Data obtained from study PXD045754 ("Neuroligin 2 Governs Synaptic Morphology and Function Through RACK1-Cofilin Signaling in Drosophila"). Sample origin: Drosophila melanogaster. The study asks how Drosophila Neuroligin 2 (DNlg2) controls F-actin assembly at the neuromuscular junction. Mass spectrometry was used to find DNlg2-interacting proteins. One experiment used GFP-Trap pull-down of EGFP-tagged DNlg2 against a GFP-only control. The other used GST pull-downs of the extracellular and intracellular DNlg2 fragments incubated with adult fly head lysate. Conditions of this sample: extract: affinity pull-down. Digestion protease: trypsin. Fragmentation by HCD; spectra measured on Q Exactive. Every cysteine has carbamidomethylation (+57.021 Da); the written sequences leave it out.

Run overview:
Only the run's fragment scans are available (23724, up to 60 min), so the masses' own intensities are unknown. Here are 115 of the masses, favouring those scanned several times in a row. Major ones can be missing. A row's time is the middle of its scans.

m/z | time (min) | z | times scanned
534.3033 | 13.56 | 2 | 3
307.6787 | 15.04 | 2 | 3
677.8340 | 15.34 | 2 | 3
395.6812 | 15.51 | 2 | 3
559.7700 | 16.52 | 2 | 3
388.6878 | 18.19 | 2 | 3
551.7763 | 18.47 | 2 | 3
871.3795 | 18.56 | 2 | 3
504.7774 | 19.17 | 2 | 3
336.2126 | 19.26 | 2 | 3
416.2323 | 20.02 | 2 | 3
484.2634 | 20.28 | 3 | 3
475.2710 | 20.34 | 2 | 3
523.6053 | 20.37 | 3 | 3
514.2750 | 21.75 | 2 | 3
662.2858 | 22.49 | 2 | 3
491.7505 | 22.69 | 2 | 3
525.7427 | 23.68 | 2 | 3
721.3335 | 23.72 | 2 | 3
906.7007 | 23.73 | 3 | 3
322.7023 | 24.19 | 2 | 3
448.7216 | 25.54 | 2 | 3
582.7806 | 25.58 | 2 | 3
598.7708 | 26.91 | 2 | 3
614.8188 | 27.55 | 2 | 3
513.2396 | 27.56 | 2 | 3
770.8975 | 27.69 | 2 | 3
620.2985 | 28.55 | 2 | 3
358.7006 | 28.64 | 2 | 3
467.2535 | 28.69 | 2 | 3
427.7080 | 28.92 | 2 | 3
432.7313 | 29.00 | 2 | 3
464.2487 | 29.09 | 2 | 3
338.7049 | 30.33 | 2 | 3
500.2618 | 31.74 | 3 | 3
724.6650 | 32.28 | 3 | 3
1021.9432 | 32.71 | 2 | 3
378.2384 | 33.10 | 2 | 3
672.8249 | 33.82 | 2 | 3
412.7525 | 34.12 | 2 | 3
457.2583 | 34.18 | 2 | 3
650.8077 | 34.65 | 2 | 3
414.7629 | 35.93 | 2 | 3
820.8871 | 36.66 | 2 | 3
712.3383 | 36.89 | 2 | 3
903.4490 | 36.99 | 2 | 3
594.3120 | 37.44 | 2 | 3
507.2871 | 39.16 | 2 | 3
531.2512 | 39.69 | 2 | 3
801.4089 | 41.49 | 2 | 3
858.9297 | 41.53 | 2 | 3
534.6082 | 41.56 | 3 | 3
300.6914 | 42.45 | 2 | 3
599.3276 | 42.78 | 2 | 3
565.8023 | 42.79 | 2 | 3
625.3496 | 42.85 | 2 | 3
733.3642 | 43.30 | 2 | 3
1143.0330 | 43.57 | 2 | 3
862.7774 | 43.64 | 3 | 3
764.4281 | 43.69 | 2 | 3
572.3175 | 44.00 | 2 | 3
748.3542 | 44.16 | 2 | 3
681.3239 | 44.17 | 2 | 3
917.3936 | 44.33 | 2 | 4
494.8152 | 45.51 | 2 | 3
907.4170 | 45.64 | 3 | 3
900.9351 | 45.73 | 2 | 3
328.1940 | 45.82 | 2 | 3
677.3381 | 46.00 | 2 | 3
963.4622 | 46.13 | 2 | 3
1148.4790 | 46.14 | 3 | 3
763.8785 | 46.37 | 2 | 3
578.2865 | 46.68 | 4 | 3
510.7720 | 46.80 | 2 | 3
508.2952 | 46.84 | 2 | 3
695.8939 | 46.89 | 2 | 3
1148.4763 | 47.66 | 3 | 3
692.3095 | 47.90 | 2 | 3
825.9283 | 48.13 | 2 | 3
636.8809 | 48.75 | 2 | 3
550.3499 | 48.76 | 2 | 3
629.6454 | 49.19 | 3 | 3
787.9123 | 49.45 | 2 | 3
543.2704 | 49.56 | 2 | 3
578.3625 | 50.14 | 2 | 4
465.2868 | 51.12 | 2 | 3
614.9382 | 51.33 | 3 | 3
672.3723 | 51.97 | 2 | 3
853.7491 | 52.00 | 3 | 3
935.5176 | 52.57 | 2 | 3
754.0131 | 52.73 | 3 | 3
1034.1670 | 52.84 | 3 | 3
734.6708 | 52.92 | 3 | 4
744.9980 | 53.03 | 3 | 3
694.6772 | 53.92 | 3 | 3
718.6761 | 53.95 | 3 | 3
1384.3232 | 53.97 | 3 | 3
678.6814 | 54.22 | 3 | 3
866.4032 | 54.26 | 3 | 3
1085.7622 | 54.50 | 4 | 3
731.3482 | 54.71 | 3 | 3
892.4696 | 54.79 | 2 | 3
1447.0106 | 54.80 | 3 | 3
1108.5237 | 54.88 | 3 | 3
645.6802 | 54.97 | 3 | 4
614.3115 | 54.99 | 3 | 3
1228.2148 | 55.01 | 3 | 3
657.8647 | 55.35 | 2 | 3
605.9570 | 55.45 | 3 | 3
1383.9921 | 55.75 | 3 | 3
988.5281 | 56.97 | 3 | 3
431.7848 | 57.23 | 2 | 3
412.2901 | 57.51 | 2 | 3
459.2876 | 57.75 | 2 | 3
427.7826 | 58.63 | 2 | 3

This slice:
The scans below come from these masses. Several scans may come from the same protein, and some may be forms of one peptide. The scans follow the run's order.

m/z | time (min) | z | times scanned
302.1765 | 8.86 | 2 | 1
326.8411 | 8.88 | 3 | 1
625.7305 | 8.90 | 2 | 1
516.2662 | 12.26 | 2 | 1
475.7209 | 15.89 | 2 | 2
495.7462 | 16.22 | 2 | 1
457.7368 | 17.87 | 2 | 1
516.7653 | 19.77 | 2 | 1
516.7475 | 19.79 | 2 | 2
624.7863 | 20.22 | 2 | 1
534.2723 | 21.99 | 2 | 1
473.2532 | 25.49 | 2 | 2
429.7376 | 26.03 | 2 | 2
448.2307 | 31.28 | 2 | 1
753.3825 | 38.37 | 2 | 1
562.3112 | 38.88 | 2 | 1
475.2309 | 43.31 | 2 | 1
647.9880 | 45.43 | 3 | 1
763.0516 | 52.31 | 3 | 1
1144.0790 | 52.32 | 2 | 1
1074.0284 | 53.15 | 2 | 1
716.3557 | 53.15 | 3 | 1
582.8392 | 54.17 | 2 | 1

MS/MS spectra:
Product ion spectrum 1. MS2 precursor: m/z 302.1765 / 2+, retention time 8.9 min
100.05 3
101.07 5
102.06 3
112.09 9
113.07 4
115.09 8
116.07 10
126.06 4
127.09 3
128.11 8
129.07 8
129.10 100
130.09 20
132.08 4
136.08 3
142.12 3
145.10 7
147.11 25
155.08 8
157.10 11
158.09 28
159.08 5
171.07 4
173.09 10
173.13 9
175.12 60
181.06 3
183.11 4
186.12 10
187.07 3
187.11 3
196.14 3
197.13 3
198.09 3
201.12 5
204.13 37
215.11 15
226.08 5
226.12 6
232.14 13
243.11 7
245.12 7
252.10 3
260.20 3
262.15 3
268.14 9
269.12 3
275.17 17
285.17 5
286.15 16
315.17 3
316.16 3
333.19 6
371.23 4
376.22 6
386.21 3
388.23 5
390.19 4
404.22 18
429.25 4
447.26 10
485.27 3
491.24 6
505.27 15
Rank 1: GVATAGK (85%); or other (15%)
Protein: Glutamine synthetase 1, mitochondrial (Gs1, P20477)
What each peak is: a2 = 129.10 | y2 = 204.13 | y1 = 147.11 | y1-NH3 = 130.09 | y3 = 275.17 | b2 = 157.10 | y2-H2O = 186.12 | y5 = 447.26 | y4 = 376.22 | y5-H2O = 429.25 | y2-NH3 = 187.11

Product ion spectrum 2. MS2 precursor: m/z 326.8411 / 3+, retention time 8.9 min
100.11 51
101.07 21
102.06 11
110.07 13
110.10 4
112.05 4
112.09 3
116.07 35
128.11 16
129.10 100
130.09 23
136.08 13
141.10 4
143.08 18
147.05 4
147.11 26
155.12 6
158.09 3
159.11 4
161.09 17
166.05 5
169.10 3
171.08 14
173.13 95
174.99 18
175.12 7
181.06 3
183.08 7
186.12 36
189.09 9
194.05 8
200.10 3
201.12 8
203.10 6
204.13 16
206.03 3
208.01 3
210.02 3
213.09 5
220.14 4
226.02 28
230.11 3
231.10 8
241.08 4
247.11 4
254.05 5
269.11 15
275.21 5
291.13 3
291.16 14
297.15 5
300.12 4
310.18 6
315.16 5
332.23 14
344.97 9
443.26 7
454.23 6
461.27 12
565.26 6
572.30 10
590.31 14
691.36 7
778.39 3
Rank 1: TVSTEEGKK (99%)
Protein: GTP-binding protein Rheb homolog (Rheb, Q9VND8)
What each peak is: y1-H2O = 129.10 | a2 = 173.13 | y1 = 147.11 | y1-NH3 = 130.09 | y5 = 590.31 | y3 = 332.23 | y4 = 461.27 | imm. E = 102.06 | y5-H2O = 572.30 | b2 = 201.12 | y4-H2O = 443.26 | y6 = 691.36 | y2 = 275.21 | internal-EGK = 315.16 | internal-EGK-H2O = 297.15 | y7 = 778.39

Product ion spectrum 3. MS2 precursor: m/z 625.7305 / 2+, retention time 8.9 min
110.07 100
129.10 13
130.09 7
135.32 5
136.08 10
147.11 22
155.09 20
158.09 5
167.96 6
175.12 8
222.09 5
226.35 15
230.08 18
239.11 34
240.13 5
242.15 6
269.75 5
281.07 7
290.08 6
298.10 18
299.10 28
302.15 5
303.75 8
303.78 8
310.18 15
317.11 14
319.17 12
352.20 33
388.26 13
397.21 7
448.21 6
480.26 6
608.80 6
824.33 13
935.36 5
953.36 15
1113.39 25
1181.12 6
Rank 1: HCECSEEGSR (99%)
Protein: Cullin-associated NEDD8-dissociated protein 1 (Cand1, Q9VKY2)
What each peak is: imm. H = 110.07 | y9 = 1113.39 | b2 = 298.10 | y8 = 953.36 | y7 = 824.33 | y3 = 319.17 | y1 = 175.12 | y4 = 448.21 | y8-H2O = 935.36 | y3-NH3 = 302.15 | y1-NH3 = 158.09

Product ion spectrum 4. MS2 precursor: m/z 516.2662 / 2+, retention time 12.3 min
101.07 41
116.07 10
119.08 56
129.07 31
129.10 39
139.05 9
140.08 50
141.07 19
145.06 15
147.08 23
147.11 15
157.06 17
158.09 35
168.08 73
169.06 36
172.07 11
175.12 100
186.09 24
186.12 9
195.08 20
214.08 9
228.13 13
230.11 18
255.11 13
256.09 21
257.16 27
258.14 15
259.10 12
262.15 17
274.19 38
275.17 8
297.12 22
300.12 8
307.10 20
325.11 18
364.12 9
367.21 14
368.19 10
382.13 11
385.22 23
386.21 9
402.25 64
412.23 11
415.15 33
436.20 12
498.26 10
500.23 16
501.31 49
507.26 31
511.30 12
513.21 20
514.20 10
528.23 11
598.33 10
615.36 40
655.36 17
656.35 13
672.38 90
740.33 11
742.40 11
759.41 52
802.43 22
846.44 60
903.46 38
Rank 1: QGSSGNVQVR (99%)
Protein: Translocon-associated protein subunit delta (Tapdelta, Q7KLX3)
What each peak is: y1 = 175.12 | y6 = 672.38 | b2-H2O = 168.08 | y3 = 402.25 | y8 = 846.44 | y7 = 759.41 | y4 = 501.31 | a1 = 101.07 | y5 = 615.36 | y9 = 903.46 | y2 = 274.19 | b2-NH3 = 169.06 | a2 = 158.09 | parent-H2O 2+ = 507.26 | y2-NH3 = 257.16 | b2 = 186.09 | y3-NH3 = 385.22 | b3-NH3 = 256.09 | b6-H2O = 513.21 | y6-NH3 = 655.36 | internal-GS = 145.06 | b3-H2O = 255.11 | internal-VQ = 228.13 | internal-SGN = 259.10 | b8-H2O = 740.33 | internal-GN = 172.07 | y5-NH3 = 598.33

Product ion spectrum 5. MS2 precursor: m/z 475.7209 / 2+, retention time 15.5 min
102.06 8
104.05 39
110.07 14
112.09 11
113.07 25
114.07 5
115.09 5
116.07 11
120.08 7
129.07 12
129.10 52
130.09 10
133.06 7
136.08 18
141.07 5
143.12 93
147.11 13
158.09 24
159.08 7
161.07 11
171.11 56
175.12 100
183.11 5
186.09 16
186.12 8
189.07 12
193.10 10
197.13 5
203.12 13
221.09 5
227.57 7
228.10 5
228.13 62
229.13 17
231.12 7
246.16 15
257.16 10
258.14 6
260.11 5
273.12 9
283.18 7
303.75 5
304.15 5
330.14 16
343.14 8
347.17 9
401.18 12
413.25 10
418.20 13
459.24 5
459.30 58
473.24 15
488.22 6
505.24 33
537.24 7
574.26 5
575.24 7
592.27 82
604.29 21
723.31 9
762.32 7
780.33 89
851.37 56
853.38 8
Rank 1: AVM[+15.9949]QSQDR (60%); or other (40%)
Protein: Kinesin-like protein costa (cos, O16844), if the peptide is right
What each peak is: y1 = 175.12 | a2 = 143.12 | y6 = 780.33 | b2 = 171.11 | imm. M = 104.05 | y4 = 505.24 | y1-NH3 = 158.09 | y3 = 418.20 | y3-NH3 = 401.18 | imm. R-NH3 = 112.09 | y2-NH3 = 273.12 | y6-H2O = 762.32

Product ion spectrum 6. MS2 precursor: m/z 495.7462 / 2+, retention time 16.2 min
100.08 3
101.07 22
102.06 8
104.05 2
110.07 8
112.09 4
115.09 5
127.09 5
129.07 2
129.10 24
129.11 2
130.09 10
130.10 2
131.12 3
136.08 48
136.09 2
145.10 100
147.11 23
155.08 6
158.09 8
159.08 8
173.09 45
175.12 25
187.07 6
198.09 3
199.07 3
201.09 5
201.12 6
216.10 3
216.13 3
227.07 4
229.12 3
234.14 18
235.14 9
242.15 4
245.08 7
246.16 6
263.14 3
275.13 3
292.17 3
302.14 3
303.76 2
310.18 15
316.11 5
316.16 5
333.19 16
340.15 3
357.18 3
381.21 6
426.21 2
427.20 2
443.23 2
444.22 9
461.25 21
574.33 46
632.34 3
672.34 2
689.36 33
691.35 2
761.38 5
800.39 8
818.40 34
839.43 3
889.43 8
Rank 1: TAEDLQSAR (99%)
Protein: Odorant-binding protein 44a, isoform A (Obp44a, Q7K084)
What each peak is: a2 = 145.10 | y5 = 574.33 | b2 = 173.09 | y7 = 818.40 | y6 = 689.36 | y1 = 175.12 | imm. Q = 101.07 | y4 = 461.25 | y3 = 333.19 | y4-NH3 = 444.22 | internal-SA = 159.08 | imm. E = 102.06 | y8 = 889.43 | y1-NH3 = 158.09 | y7-H2O = 800.39 | internal-ED = 245.08 | y2 = 246.16 | internal-DL-CO = 201.12 | b2-H2O = 155.08 | internal-AE = 201.09 | internal-AED = 316.11 | y3-NH3 = 316.16 | imm. R-NH3 = 112.09 | internal-LQ = 242.15 | internal-ED-H2O = 227.07 | internal-DLQ = 357.18 | b3 = 302.14 | internal-QS-H2O = 198.09 | internal-DL = 229.12 | internal-QS = 216.10 | y4-H2O = 443.23 | imm. R = 129.11

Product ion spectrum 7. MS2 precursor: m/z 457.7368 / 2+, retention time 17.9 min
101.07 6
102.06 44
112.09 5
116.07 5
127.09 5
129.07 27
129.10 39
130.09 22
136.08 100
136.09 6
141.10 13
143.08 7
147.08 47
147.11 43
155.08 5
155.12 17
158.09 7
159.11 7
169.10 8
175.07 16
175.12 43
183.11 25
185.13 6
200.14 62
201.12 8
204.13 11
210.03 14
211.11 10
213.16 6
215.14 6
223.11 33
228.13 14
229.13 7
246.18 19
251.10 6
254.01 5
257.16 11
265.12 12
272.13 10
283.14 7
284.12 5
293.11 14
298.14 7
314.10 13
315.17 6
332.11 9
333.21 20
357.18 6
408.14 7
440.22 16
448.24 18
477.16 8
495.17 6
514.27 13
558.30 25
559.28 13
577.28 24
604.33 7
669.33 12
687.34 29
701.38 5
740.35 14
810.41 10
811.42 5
Rank 1: NLETPANR (98%)
Protein: Glutamine synthetase 1, mitochondrial (Gs1, P20477)
What each peak is: a2 = 200.14 | imm. E = 102.06 | y1 = 175.12 | y6 = 687.34 | y5 = 558.30 | y4-NH3 = 440.22 | b2 = 228.13 | y6-H2O = 669.33 | b2-NH3 = 211.11 | y2-NH3 = 272.13 | y4 2+ = 229.13 | y1-NH3 = 158.09 | internal-PAN = 283.14 | b3 = 357.18 | imm. R-NH3 = 112.09

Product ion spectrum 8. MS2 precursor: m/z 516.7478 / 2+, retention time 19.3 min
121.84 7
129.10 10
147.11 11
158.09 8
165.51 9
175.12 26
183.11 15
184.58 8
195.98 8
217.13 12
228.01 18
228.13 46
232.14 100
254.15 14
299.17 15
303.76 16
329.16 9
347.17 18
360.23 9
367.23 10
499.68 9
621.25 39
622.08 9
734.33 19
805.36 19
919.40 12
Rank 1: LNAGCGSPTR (90%)
Protein: RE66017p (Q8IGM2)
What each peak is: b2 = 228.13 | y1 = 175.12 | y8 = 805.36 | y7 = 734.33 | b3 = 299.17 | y9 = 919.40 | y1-NH3 = 158.09

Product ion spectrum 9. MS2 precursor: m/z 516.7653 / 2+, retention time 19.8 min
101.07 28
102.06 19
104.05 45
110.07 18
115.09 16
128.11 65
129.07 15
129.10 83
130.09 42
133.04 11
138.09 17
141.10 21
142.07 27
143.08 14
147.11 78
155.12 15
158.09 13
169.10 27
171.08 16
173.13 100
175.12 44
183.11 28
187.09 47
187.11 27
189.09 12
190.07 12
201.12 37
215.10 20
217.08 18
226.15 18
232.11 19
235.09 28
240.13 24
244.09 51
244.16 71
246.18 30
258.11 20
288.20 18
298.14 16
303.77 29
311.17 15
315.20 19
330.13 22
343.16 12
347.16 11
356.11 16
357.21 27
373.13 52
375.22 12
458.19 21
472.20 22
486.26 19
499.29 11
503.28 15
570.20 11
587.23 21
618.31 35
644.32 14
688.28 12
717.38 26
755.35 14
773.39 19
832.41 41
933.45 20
Rank 1: VTDVDQEVK (99%)
Protein: Cullin-associated NEDD8-dissociated protein 1 (Cand1, Q9VKY2)
What each peak is: a2 = 173.13 | y1-H2O = 129.10 | y1 = 147.11 | y1-NH3 = 130.09 | y7 = 832.41 | b2 = 201.12 | y5 = 618.31 | y2 = 246.18 | imm. Q = 101.07 | b2-H2O = 183.11 | y3-H2O = 357.21 | y6 = 717.38 | internal-VDQE = 472.20 | internal-DVD = 330.13 | internal-DVDQ = 458.19 | y8 = 933.45 | imm. E = 102.06 | y4-NH3 = 486.26 | b3-H2O = 298.14 | y4 = 503.28 | y3 = 375.22 | internal-VDQ = 343.16

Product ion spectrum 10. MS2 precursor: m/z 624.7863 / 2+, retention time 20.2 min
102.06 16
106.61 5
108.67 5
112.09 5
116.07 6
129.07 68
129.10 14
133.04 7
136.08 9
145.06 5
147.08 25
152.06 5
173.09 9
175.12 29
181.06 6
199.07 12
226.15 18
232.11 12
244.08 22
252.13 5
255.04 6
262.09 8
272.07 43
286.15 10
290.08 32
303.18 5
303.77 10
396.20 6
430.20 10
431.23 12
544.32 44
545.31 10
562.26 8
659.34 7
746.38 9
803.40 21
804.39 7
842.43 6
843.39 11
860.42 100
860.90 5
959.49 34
Rank 1: ECVGGSDLQQR (99%)
Protein: Exocyst complex component 8 (exo84-RA, H1UUJ5)
What each peak is: y8 = 860.42 | y4 = 544.32 | b2-H2O = 272.07 | y9 = 959.49 | b2 = 290.08 | y1 = 175.12 | y7 = 803.40 | a1 = 102.06 | y3 = 431.23 | y8-NH3 = 843.39 | y2-NH3 = 286.15 | y6 = 746.38 | a2 = 262.09 | y5 = 659.34 | imm. C(cam) = 133.04 | imm. R-NH3 = 112.09 | internal-GS = 145.06 | y2 = 303.18

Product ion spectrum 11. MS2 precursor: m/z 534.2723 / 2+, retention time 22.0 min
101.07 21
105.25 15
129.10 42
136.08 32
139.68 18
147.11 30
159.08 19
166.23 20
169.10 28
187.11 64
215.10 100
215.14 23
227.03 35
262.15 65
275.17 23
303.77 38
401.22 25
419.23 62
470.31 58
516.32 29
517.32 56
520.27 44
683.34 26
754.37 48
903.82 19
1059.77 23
Rank 1: VDVAYTGSQK (99%)
Protein: Alanine--glyoxylate aminotransferase (Agxt, Q9W3Z3)
What each peak is: b2 = 215.10 | a2 = 187.11 | y4 = 419.23 | y7 = 754.37 | y5 = 520.27 | y1-H2O = 129.10 | imm. Y = 136.08 | y1 = 147.11 | y6 = 683.34 | y4-H2O = 401.22 | y2 = 275.17 | imm. Q = 101.07 | internal-TG = 159.08

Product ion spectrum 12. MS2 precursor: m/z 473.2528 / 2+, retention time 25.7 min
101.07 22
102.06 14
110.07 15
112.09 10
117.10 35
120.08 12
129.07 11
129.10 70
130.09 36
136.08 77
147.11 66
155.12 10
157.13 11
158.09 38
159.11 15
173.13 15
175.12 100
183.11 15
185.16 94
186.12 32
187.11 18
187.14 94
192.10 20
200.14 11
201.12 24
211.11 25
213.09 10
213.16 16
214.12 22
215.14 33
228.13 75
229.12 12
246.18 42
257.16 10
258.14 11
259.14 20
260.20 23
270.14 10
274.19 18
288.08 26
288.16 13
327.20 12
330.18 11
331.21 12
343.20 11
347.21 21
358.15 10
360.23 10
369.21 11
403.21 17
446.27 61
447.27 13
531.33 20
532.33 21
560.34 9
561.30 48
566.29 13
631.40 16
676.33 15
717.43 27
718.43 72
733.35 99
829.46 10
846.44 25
Rank 1: VLGDDVATR (99%)
Protein: RH61964p (Dmel\CG11147, Q9VMM9)
What each peak is: y1 = 175.12 | y7 = 733.35 | a2 = 185.16 | y4 = 446.27 | y5 = 561.30 | y1-NH3 = 158.09 | internal-GDD = 288.08 | y8 = 846.44 | y3 = 347.21 | y2-NH3 = 259.14 | b2 = 213.16 | y6 = 676.33 | y3-NH3 = 330.18 | imm. R-NH3 = 112.09

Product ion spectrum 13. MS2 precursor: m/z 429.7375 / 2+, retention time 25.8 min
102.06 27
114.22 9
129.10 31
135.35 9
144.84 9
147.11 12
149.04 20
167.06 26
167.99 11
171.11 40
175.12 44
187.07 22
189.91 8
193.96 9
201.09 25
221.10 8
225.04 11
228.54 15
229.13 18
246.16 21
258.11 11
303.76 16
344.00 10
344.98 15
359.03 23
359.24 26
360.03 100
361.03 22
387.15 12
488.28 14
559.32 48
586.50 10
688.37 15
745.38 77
Rank 1: LGEAEIAR (99%)
Protein: Mitochondrial-processing peptidase subunit beta (UQCR-C1, Q9VFF0)
What each peak is: y7 = 745.38 | y5 = 559.32 | y1 = 175.12 | b2 = 171.11 | imm. E = 102.06 | y3 = 359.24 | y2 = 246.16 | y2-NH3 = 229.13 | y6 = 688.37 | y4 = 488.28 | internal-GEAE = 387.15 | internal-GEA = 258.11

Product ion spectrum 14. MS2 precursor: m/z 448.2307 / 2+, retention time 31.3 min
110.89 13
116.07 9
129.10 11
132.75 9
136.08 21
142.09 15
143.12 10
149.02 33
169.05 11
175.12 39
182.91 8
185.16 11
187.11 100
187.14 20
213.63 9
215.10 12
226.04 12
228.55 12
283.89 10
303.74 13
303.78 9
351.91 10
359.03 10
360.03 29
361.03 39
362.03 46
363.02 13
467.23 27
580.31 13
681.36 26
Rank 1: DVTIYER (98%)
Protein: Dihydropyrimidine dehydrogenase [NADP(+)] (su(r), Q4TWT4)
What each peak is: a2 = 187.11 | y1 = 175.12 | y3 = 467.23 | y5 = 681.36 | imm. Y = 136.08 | y4 = 580.31 | b2 = 215.10

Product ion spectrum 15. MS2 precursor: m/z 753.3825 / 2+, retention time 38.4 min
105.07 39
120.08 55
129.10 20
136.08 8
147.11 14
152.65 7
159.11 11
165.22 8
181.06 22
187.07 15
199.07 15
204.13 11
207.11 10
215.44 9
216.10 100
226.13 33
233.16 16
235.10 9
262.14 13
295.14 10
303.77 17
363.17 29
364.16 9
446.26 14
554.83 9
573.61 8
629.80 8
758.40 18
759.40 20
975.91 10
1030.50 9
Rank 1: SQFLANSPNTALDK (99%)
Protein: Glutamine synthetase 1, mitochondrial (Gs1, P20477)
What each peak is: b2 = 216.10 | imm. F = 120.08 | b3 = 363.17 | y1-H2O = 129.10 | y7 = 758.40 | b2-NH3 = 199.07 | y1 = 147.11 | y4 = 446.26 | y2 = 262.14 | y10 = 1030.50

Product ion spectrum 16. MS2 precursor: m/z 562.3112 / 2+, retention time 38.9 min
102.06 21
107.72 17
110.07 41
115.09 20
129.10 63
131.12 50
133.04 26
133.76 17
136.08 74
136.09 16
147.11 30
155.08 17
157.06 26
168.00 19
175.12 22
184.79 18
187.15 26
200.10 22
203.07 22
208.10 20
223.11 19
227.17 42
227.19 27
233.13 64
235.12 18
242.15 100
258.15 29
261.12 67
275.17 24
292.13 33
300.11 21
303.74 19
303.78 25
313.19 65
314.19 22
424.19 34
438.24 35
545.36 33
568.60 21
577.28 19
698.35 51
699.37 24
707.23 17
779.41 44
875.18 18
Rank 1: IQALPYYQK (99%)
Protein: Glutathione S transferase E11, isoform A (GstE11, Q7JVZ8)
What each peak is: b2 = 242.15 | imm. Y = 136.08 | b3 = 313.19 | y1-H2O = 129.10 | y5 = 698.35 | y3 = 438.24 | y1 = 147.11 | y2-NH3 = 258.15 | y2 = 275.17

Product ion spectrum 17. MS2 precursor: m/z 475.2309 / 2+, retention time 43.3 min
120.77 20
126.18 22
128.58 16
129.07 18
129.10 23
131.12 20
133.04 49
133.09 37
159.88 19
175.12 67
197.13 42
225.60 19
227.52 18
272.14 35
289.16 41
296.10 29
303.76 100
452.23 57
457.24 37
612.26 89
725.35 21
Rank 1: [-17.0265]-QILCYNR (99%)
Protein: Mitochondrial-processing peptidase subunit beta (UQCR-C1, Q9VFF0)
What each peak is: y4 = 612.26 | y1 = 175.12 | y3 = 452.23 | imm. C(cam) = 133.04 | a2 = 197.13 | y2 = 289.16 | y2-NH3 = 272.14 | y5 = 725.35

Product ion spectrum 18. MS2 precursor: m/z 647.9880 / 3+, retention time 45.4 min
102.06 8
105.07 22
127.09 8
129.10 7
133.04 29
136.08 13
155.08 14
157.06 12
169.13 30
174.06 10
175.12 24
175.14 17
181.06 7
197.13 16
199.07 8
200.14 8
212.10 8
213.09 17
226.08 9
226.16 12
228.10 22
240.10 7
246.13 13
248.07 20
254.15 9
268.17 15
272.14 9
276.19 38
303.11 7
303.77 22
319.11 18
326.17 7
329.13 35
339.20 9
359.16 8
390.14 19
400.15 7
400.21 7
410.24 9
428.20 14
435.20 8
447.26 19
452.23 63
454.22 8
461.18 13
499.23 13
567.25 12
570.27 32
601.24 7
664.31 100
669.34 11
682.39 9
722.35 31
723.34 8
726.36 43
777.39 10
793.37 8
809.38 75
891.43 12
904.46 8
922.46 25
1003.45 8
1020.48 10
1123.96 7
Rank 1: CPAVAAVGPVENLPDYNR (99%)
Protein: Mitochondrial-processing peptidase subunit beta (UQCR-C1, Q9VFF0)
What each peak is: y5 = 664.31 | y3 = 452.23 | b8 = 726.36 | b3 = 329.13 | b6 = 570.27 | internal-PV-CO = 169.13 | a1 = 133.04 | y1 = 175.12 | internal-PD = 213.09 | internal-PV = 197.13 | internal-PAV = 268.17 | internal-GP = 155.08 | b4 = 428.20 | b5 = 499.23 | imm. Y = 136.08 | y7 = 891.43 | y4 = 567.25 | b7 = 669.34 | y8 = 1020.48 | y6 = 777.39 | internal-PAVA = 339.20 | internal-VGP = 254.15 | y2-NH3 = 272.14 | internal-PAVAA = 410.24 | imm. E = 102.06 | y8-NH3 = 1003.45 | b10-H2O = 904.46 | internal-GP-CO = 127.09 | y3-NH3 = 435.20 | internal-PVE = 326.17

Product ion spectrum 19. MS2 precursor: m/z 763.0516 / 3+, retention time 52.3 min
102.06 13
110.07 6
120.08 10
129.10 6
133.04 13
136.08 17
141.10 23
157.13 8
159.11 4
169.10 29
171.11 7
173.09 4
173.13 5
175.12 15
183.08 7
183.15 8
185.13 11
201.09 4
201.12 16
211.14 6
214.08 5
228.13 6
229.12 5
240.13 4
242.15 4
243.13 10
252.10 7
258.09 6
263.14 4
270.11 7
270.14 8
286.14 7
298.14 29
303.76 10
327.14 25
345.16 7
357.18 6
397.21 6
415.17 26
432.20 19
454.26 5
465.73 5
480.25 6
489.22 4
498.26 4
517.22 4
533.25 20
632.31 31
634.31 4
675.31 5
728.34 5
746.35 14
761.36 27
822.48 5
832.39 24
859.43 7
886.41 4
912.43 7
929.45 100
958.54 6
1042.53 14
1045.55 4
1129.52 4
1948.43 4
Rank 1: LACSSLGGLEASVLPAEVTPCR (99%)
Protein: Mitochondrial-processing peptidase subunit beta (UQCR-C1, Q9VFF0)
What each peak is: y8 = 929.45 | internal-PA = 169.10 | internal-PAE = 298.14 | y6 = 761.36 | y3-NH3 = 415.17 | y7 = 832.39 | internal-PA-CO = 141.10 | y4 = 533.25 | y3 = 432.20 | internal-SL = 201.12 | y1 = 175.12 | y9 = 1042.53 | b8 = 746.35 | imm. C(cam) = 133.04 | imm. E = 102.06 | b2 = 185.13 | internal-LE = 243.13 | internal-LP-CO = 183.15 | a2 = 157.13 | internal-EA-H2O = 183.08 | b3 = 345.16 | y8-NH3 = 912.43 | b9 = 859.43 | internal-LG = 171.11 | internal-PC = 258.09 | internal-LGG = 228.13 | internal-PAEV = 397.21 | internal-GGLE = 357.18 | internal-LP = 211.14 | internal-SL-CO = 173.13 | internal-EV = 229.12 | b8-H2O = 728.34 | internal-EA = 201.09 | internal-EA-CO = 173.09

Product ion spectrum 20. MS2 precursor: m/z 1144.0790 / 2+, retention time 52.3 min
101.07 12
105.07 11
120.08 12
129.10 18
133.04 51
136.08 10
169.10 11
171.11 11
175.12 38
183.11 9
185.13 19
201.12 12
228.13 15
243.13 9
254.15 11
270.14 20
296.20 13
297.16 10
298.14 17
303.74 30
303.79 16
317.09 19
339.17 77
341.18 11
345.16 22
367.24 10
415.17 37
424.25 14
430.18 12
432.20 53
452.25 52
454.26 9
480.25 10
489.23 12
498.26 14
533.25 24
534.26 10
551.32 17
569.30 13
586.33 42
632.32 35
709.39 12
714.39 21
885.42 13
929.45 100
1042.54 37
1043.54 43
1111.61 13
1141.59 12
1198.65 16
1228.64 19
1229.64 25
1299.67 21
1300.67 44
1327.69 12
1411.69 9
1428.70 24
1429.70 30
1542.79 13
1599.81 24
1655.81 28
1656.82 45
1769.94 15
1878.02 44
The same neutral mass as scan 19, at another charge and at about the same time. Shared peaks include that scan's b2, b3, y1, y3, y4, y8 and y9.
Rank 1: LACSSLGGLEASVLPAEVTPCR (99%)
Protein: Mitochondrial-processing peptidase subunit beta (UQCR-C1, Q9VFF0)
What each peak is: y8 = 929.45 | y3 = 432.20 | imm. C(cam) = 133.04 | b17 M+1 = 1656.82 | y9 M+1 = 1043.54 | y1 = 175.12 | y3-NH3 = 415.17 | y9 = 1042.54 | y13 M+1 = 1429.70 | b17 = 1655.81 | y11 M+1 = 1229.64 | y4 = 533.25 | y13 = 1428.70 | b3 = 345.16 | y12 = 1299.67 | y11 = 1228.64 | b2 = 185.13 | internal-PAE = 298.14 | internal-LGG = 228.13 | internal-PAEVT = 498.26 | y10 = 1141.59 | y13-NH3 = 1411.69

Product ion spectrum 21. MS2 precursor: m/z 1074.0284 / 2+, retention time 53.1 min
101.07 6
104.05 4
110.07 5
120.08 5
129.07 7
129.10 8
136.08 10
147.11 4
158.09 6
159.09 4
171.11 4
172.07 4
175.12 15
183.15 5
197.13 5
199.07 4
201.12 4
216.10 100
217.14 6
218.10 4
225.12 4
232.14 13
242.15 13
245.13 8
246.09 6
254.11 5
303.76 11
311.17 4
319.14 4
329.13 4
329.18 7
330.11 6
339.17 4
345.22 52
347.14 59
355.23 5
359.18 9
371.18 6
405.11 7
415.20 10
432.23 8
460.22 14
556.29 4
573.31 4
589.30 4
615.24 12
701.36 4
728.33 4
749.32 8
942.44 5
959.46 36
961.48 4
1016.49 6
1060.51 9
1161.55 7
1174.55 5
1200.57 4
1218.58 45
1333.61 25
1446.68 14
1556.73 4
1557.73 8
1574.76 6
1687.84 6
Rank 1: TNMLLQLDGTTPICEDIGR (99%)
Protein: Mitochondrial-processing peptidase subunit beta (UQCR-C1, Q9VFF0)
What each peak is: b2 = 216.10 | b3 = 347.14 | y3 = 345.22 | y11 = 1218.58 | y8 = 959.46 | y12 = 1333.61 | y1 = 175.12 | y13 = 1446.68 | b4 = 460.22 | y2 = 232.14 | internal-LQ = 242.15 | internal-PICED = 615.24 | internal-NML = 359.18 | y9 = 1060.51 | internal-ML = 245.13 | y6 = 749.32 | y14-NH3 = 1557.73 | a4 = 432.23 | y10 = 1161.55 | internal-CED = 405.11 | imm. Q = 101.07 | y14 = 1574.76 | b3-NH3 = 330.11 | internal-ML-CO = 217.14 | y1-NH3 = 158.09 | internal-PIC = 371.18 | internal-NM = 246.09 | y8-NH3 = 942.44 | internal-LLQ = 355.23 | a3 = 319.14 | internal-PICEDI = 728.33 | imm. M = 104.05 | y14-H2O = 1556.73 | internal-IG = 171.11 | b5 = 573.31 | b3-H2O = 329.13 | y11-H2O = 1200.57 | b6 = 701.36 | b5-NH3 = 556.29 | b2-NH3 = 199.07 | y5 = 589.30 | internal-NM-CO = 218.10

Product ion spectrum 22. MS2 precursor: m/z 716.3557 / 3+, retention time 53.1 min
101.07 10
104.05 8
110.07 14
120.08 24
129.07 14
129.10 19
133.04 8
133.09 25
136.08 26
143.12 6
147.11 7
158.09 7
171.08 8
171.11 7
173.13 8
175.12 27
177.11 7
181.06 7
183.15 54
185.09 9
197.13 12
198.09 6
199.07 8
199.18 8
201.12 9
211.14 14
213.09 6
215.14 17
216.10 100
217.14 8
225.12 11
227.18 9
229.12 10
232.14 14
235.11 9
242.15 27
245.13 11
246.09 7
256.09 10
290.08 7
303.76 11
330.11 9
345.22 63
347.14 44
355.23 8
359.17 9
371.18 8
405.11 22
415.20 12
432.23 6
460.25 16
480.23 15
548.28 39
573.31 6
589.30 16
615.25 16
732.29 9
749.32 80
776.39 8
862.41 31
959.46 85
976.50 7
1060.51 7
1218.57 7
Same neutral mass as scan 21, in a different charge state and at about the same time. Recurring here: that scan's y1, y2, y3, y5, y6, y8, y9 and y11.
Rank 1: TNMLLQLDGTTPICEDIGR (99%)
Protein: Mitochondrial-processing peptidase subunit beta (UQCR-C1, Q9VFF0)
What each peak is: b2 = 216.10 | y8 = 959.46 | y6 = 749.32 | y3 = 345.22 | internal-PI-CO = 183.15 | b3 = 347.14 | y7 = 862.41 | internal-LQ = 242.15 | y1 = 175.12 | internal-CED = 405.11 | y5 = 589.30 | y4 = 460.25 | internal-PICED = 615.25 | y8 2+ = 480.23 | y2 = 232.14 | internal-PI = 211.14 | internal-ML = 245.13 | imm. Q = 101.07 | internal-LD = 229.12 | internal-LD-CO = 201.12 | internal-LL = 227.18 | internal-NML = 359.17 | b3-NH3 = 330.11 | y6-NH3 = 732.29 | internal-LLQ = 355.23 | internal-PIC = 371.18 | imm. C(cam) = 133.04 | internal-ML-CO = 217.14 | b2-NH3 = 199.07 | imm. M = 104.05 | internal-LL-CO = 199.18 | y1-NH3 = 158.09 | internal-NM = 246.09 | internal-IG = 171.11 | internal-CE = 290.08 | y9 = 1060.51 | y11 = 1218.57 | b5 = 573.31 | b2-H2O = 198.09 | internal-IG-CO = 143.12

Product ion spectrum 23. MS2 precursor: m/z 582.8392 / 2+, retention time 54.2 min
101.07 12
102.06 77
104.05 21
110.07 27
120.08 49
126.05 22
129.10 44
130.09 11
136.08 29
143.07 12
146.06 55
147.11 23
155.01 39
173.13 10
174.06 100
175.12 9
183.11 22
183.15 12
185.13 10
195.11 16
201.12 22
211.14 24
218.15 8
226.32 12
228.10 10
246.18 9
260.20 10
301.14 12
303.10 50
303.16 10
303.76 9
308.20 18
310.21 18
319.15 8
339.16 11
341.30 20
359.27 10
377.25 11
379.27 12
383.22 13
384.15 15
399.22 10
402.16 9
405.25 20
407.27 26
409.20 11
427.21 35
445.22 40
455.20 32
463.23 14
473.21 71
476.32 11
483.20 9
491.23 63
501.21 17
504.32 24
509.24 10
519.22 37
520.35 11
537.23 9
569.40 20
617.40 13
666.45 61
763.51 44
Rank 1: [+42.0106]-MEVPPPLVLK (99%)
Protein: Alanine--glyoxylate aminotransferase (Agxt, Q9W3Z3)
What each peak is: b1 = 174.06 | imm. E = 102.06 | y6 = 666.45 | a1 = 146.06 | b2 = 303.10 | y1-H2O = 129.10 | y7 = 763.51 | internal-PPLV = 407.27 | internal-PPPLV = 504.32 | y1 = 147.11 | imm. M = 104.05 | y5 = 569.40 | internal-PPPL = 405.25 | internal-PLV = 310.21 | internal-PPL = 308.20 | internal-PPPLVL = 617.40 | y1-NH3 = 130.09 | internal-PPLVL = 520.35 | y2 = 260.20 | y3 = 359.27

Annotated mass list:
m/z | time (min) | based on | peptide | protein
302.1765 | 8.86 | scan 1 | GVATAGK | Gs1
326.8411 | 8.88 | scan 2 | TVSTEEGKK | Rheb
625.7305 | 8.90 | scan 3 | HCECSEEGSR | Cand1
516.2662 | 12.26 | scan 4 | QGSSGNVQVR | Tapdelta
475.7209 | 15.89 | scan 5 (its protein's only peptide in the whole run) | AVM[+15.9949]QSQDR (uncertain) | cos, if the peptide is right (rests on one peptide)
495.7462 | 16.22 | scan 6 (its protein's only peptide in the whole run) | TAEDLQSAR | Obp44a (rests on one peptide)
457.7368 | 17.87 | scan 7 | NLETPANR | Gs1
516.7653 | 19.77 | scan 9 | VTDVDQEVK | Cand1
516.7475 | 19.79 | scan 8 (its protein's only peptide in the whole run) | LNAGCGSPTR | RE66017p (Q8IGM2) (rests on one peptide)
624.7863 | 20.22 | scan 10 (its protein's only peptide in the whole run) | ECVGGSDLQQR | exo84-RA (rests on one peptide)
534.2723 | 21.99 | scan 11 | VDVAYTGSQK | Agxt
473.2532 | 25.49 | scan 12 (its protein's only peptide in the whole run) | VLGDDVATR | RH61964p (Q9VMM9) (rests on one peptide)
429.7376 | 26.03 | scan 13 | LGEAEIAR | UQCR-C1
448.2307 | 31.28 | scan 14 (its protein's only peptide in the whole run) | DVTIYER | su(r) (rests on one peptide)
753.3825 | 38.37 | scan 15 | SQFLANSPNTALDK | Gs1
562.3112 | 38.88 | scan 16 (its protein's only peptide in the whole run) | IQALPYYQK | GstE11 (rests on one peptide)
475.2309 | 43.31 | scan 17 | [-17.0265]-QILCYNR | UQCR-C1
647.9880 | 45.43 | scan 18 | CPAVAAVGPVENLPDYNR | UQCR-C1
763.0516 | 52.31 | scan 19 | LACSSLGGLEASVLPAEVTPCR | UQCR-C1
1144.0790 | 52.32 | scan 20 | LACSSLGGLEASVLPAEVTPCR | UQCR-C1
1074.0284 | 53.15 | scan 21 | TNMLLQLDGTTPICEDIGR | UQCR-C1
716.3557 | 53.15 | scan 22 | TNMLLQLDGTTPICEDIGR | UQCR-C1
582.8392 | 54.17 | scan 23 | [+42.0106]-MEVPPPLVLK | Agxt

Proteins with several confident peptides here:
- Scans 1, 7 and 15: 3 peptides of Glutamine synthetase 1, mitochondrial (Gs1, P20477). These scans cover residues 33-46, 54-61 and 364-370 of its 399 residues.
- Scans 3 and 9: 2 peptides of Cullin-associated NEDD8-dissociated protein 1 (Cand1, Q9VKY2). These scans cover residues 577-585 and 955-964 of its 1248 residues.
- Scans 11 and 23: 2 peptides of Alanine--glyoxylate aminotransferase (Agxt, Q9W3Z3). These scans cover residues 1-10 and 196-205 of its 394 residues.
- Scans 13, 17, 18, 19, 20, 21 and 22: 5 peptides of Mitochondrial-processing peptidase subunit beta (UQCR-C1, Q9VFF0). These scans cover residues 149-156, 238-259, 387-412 and 443-460 of its 470 residues.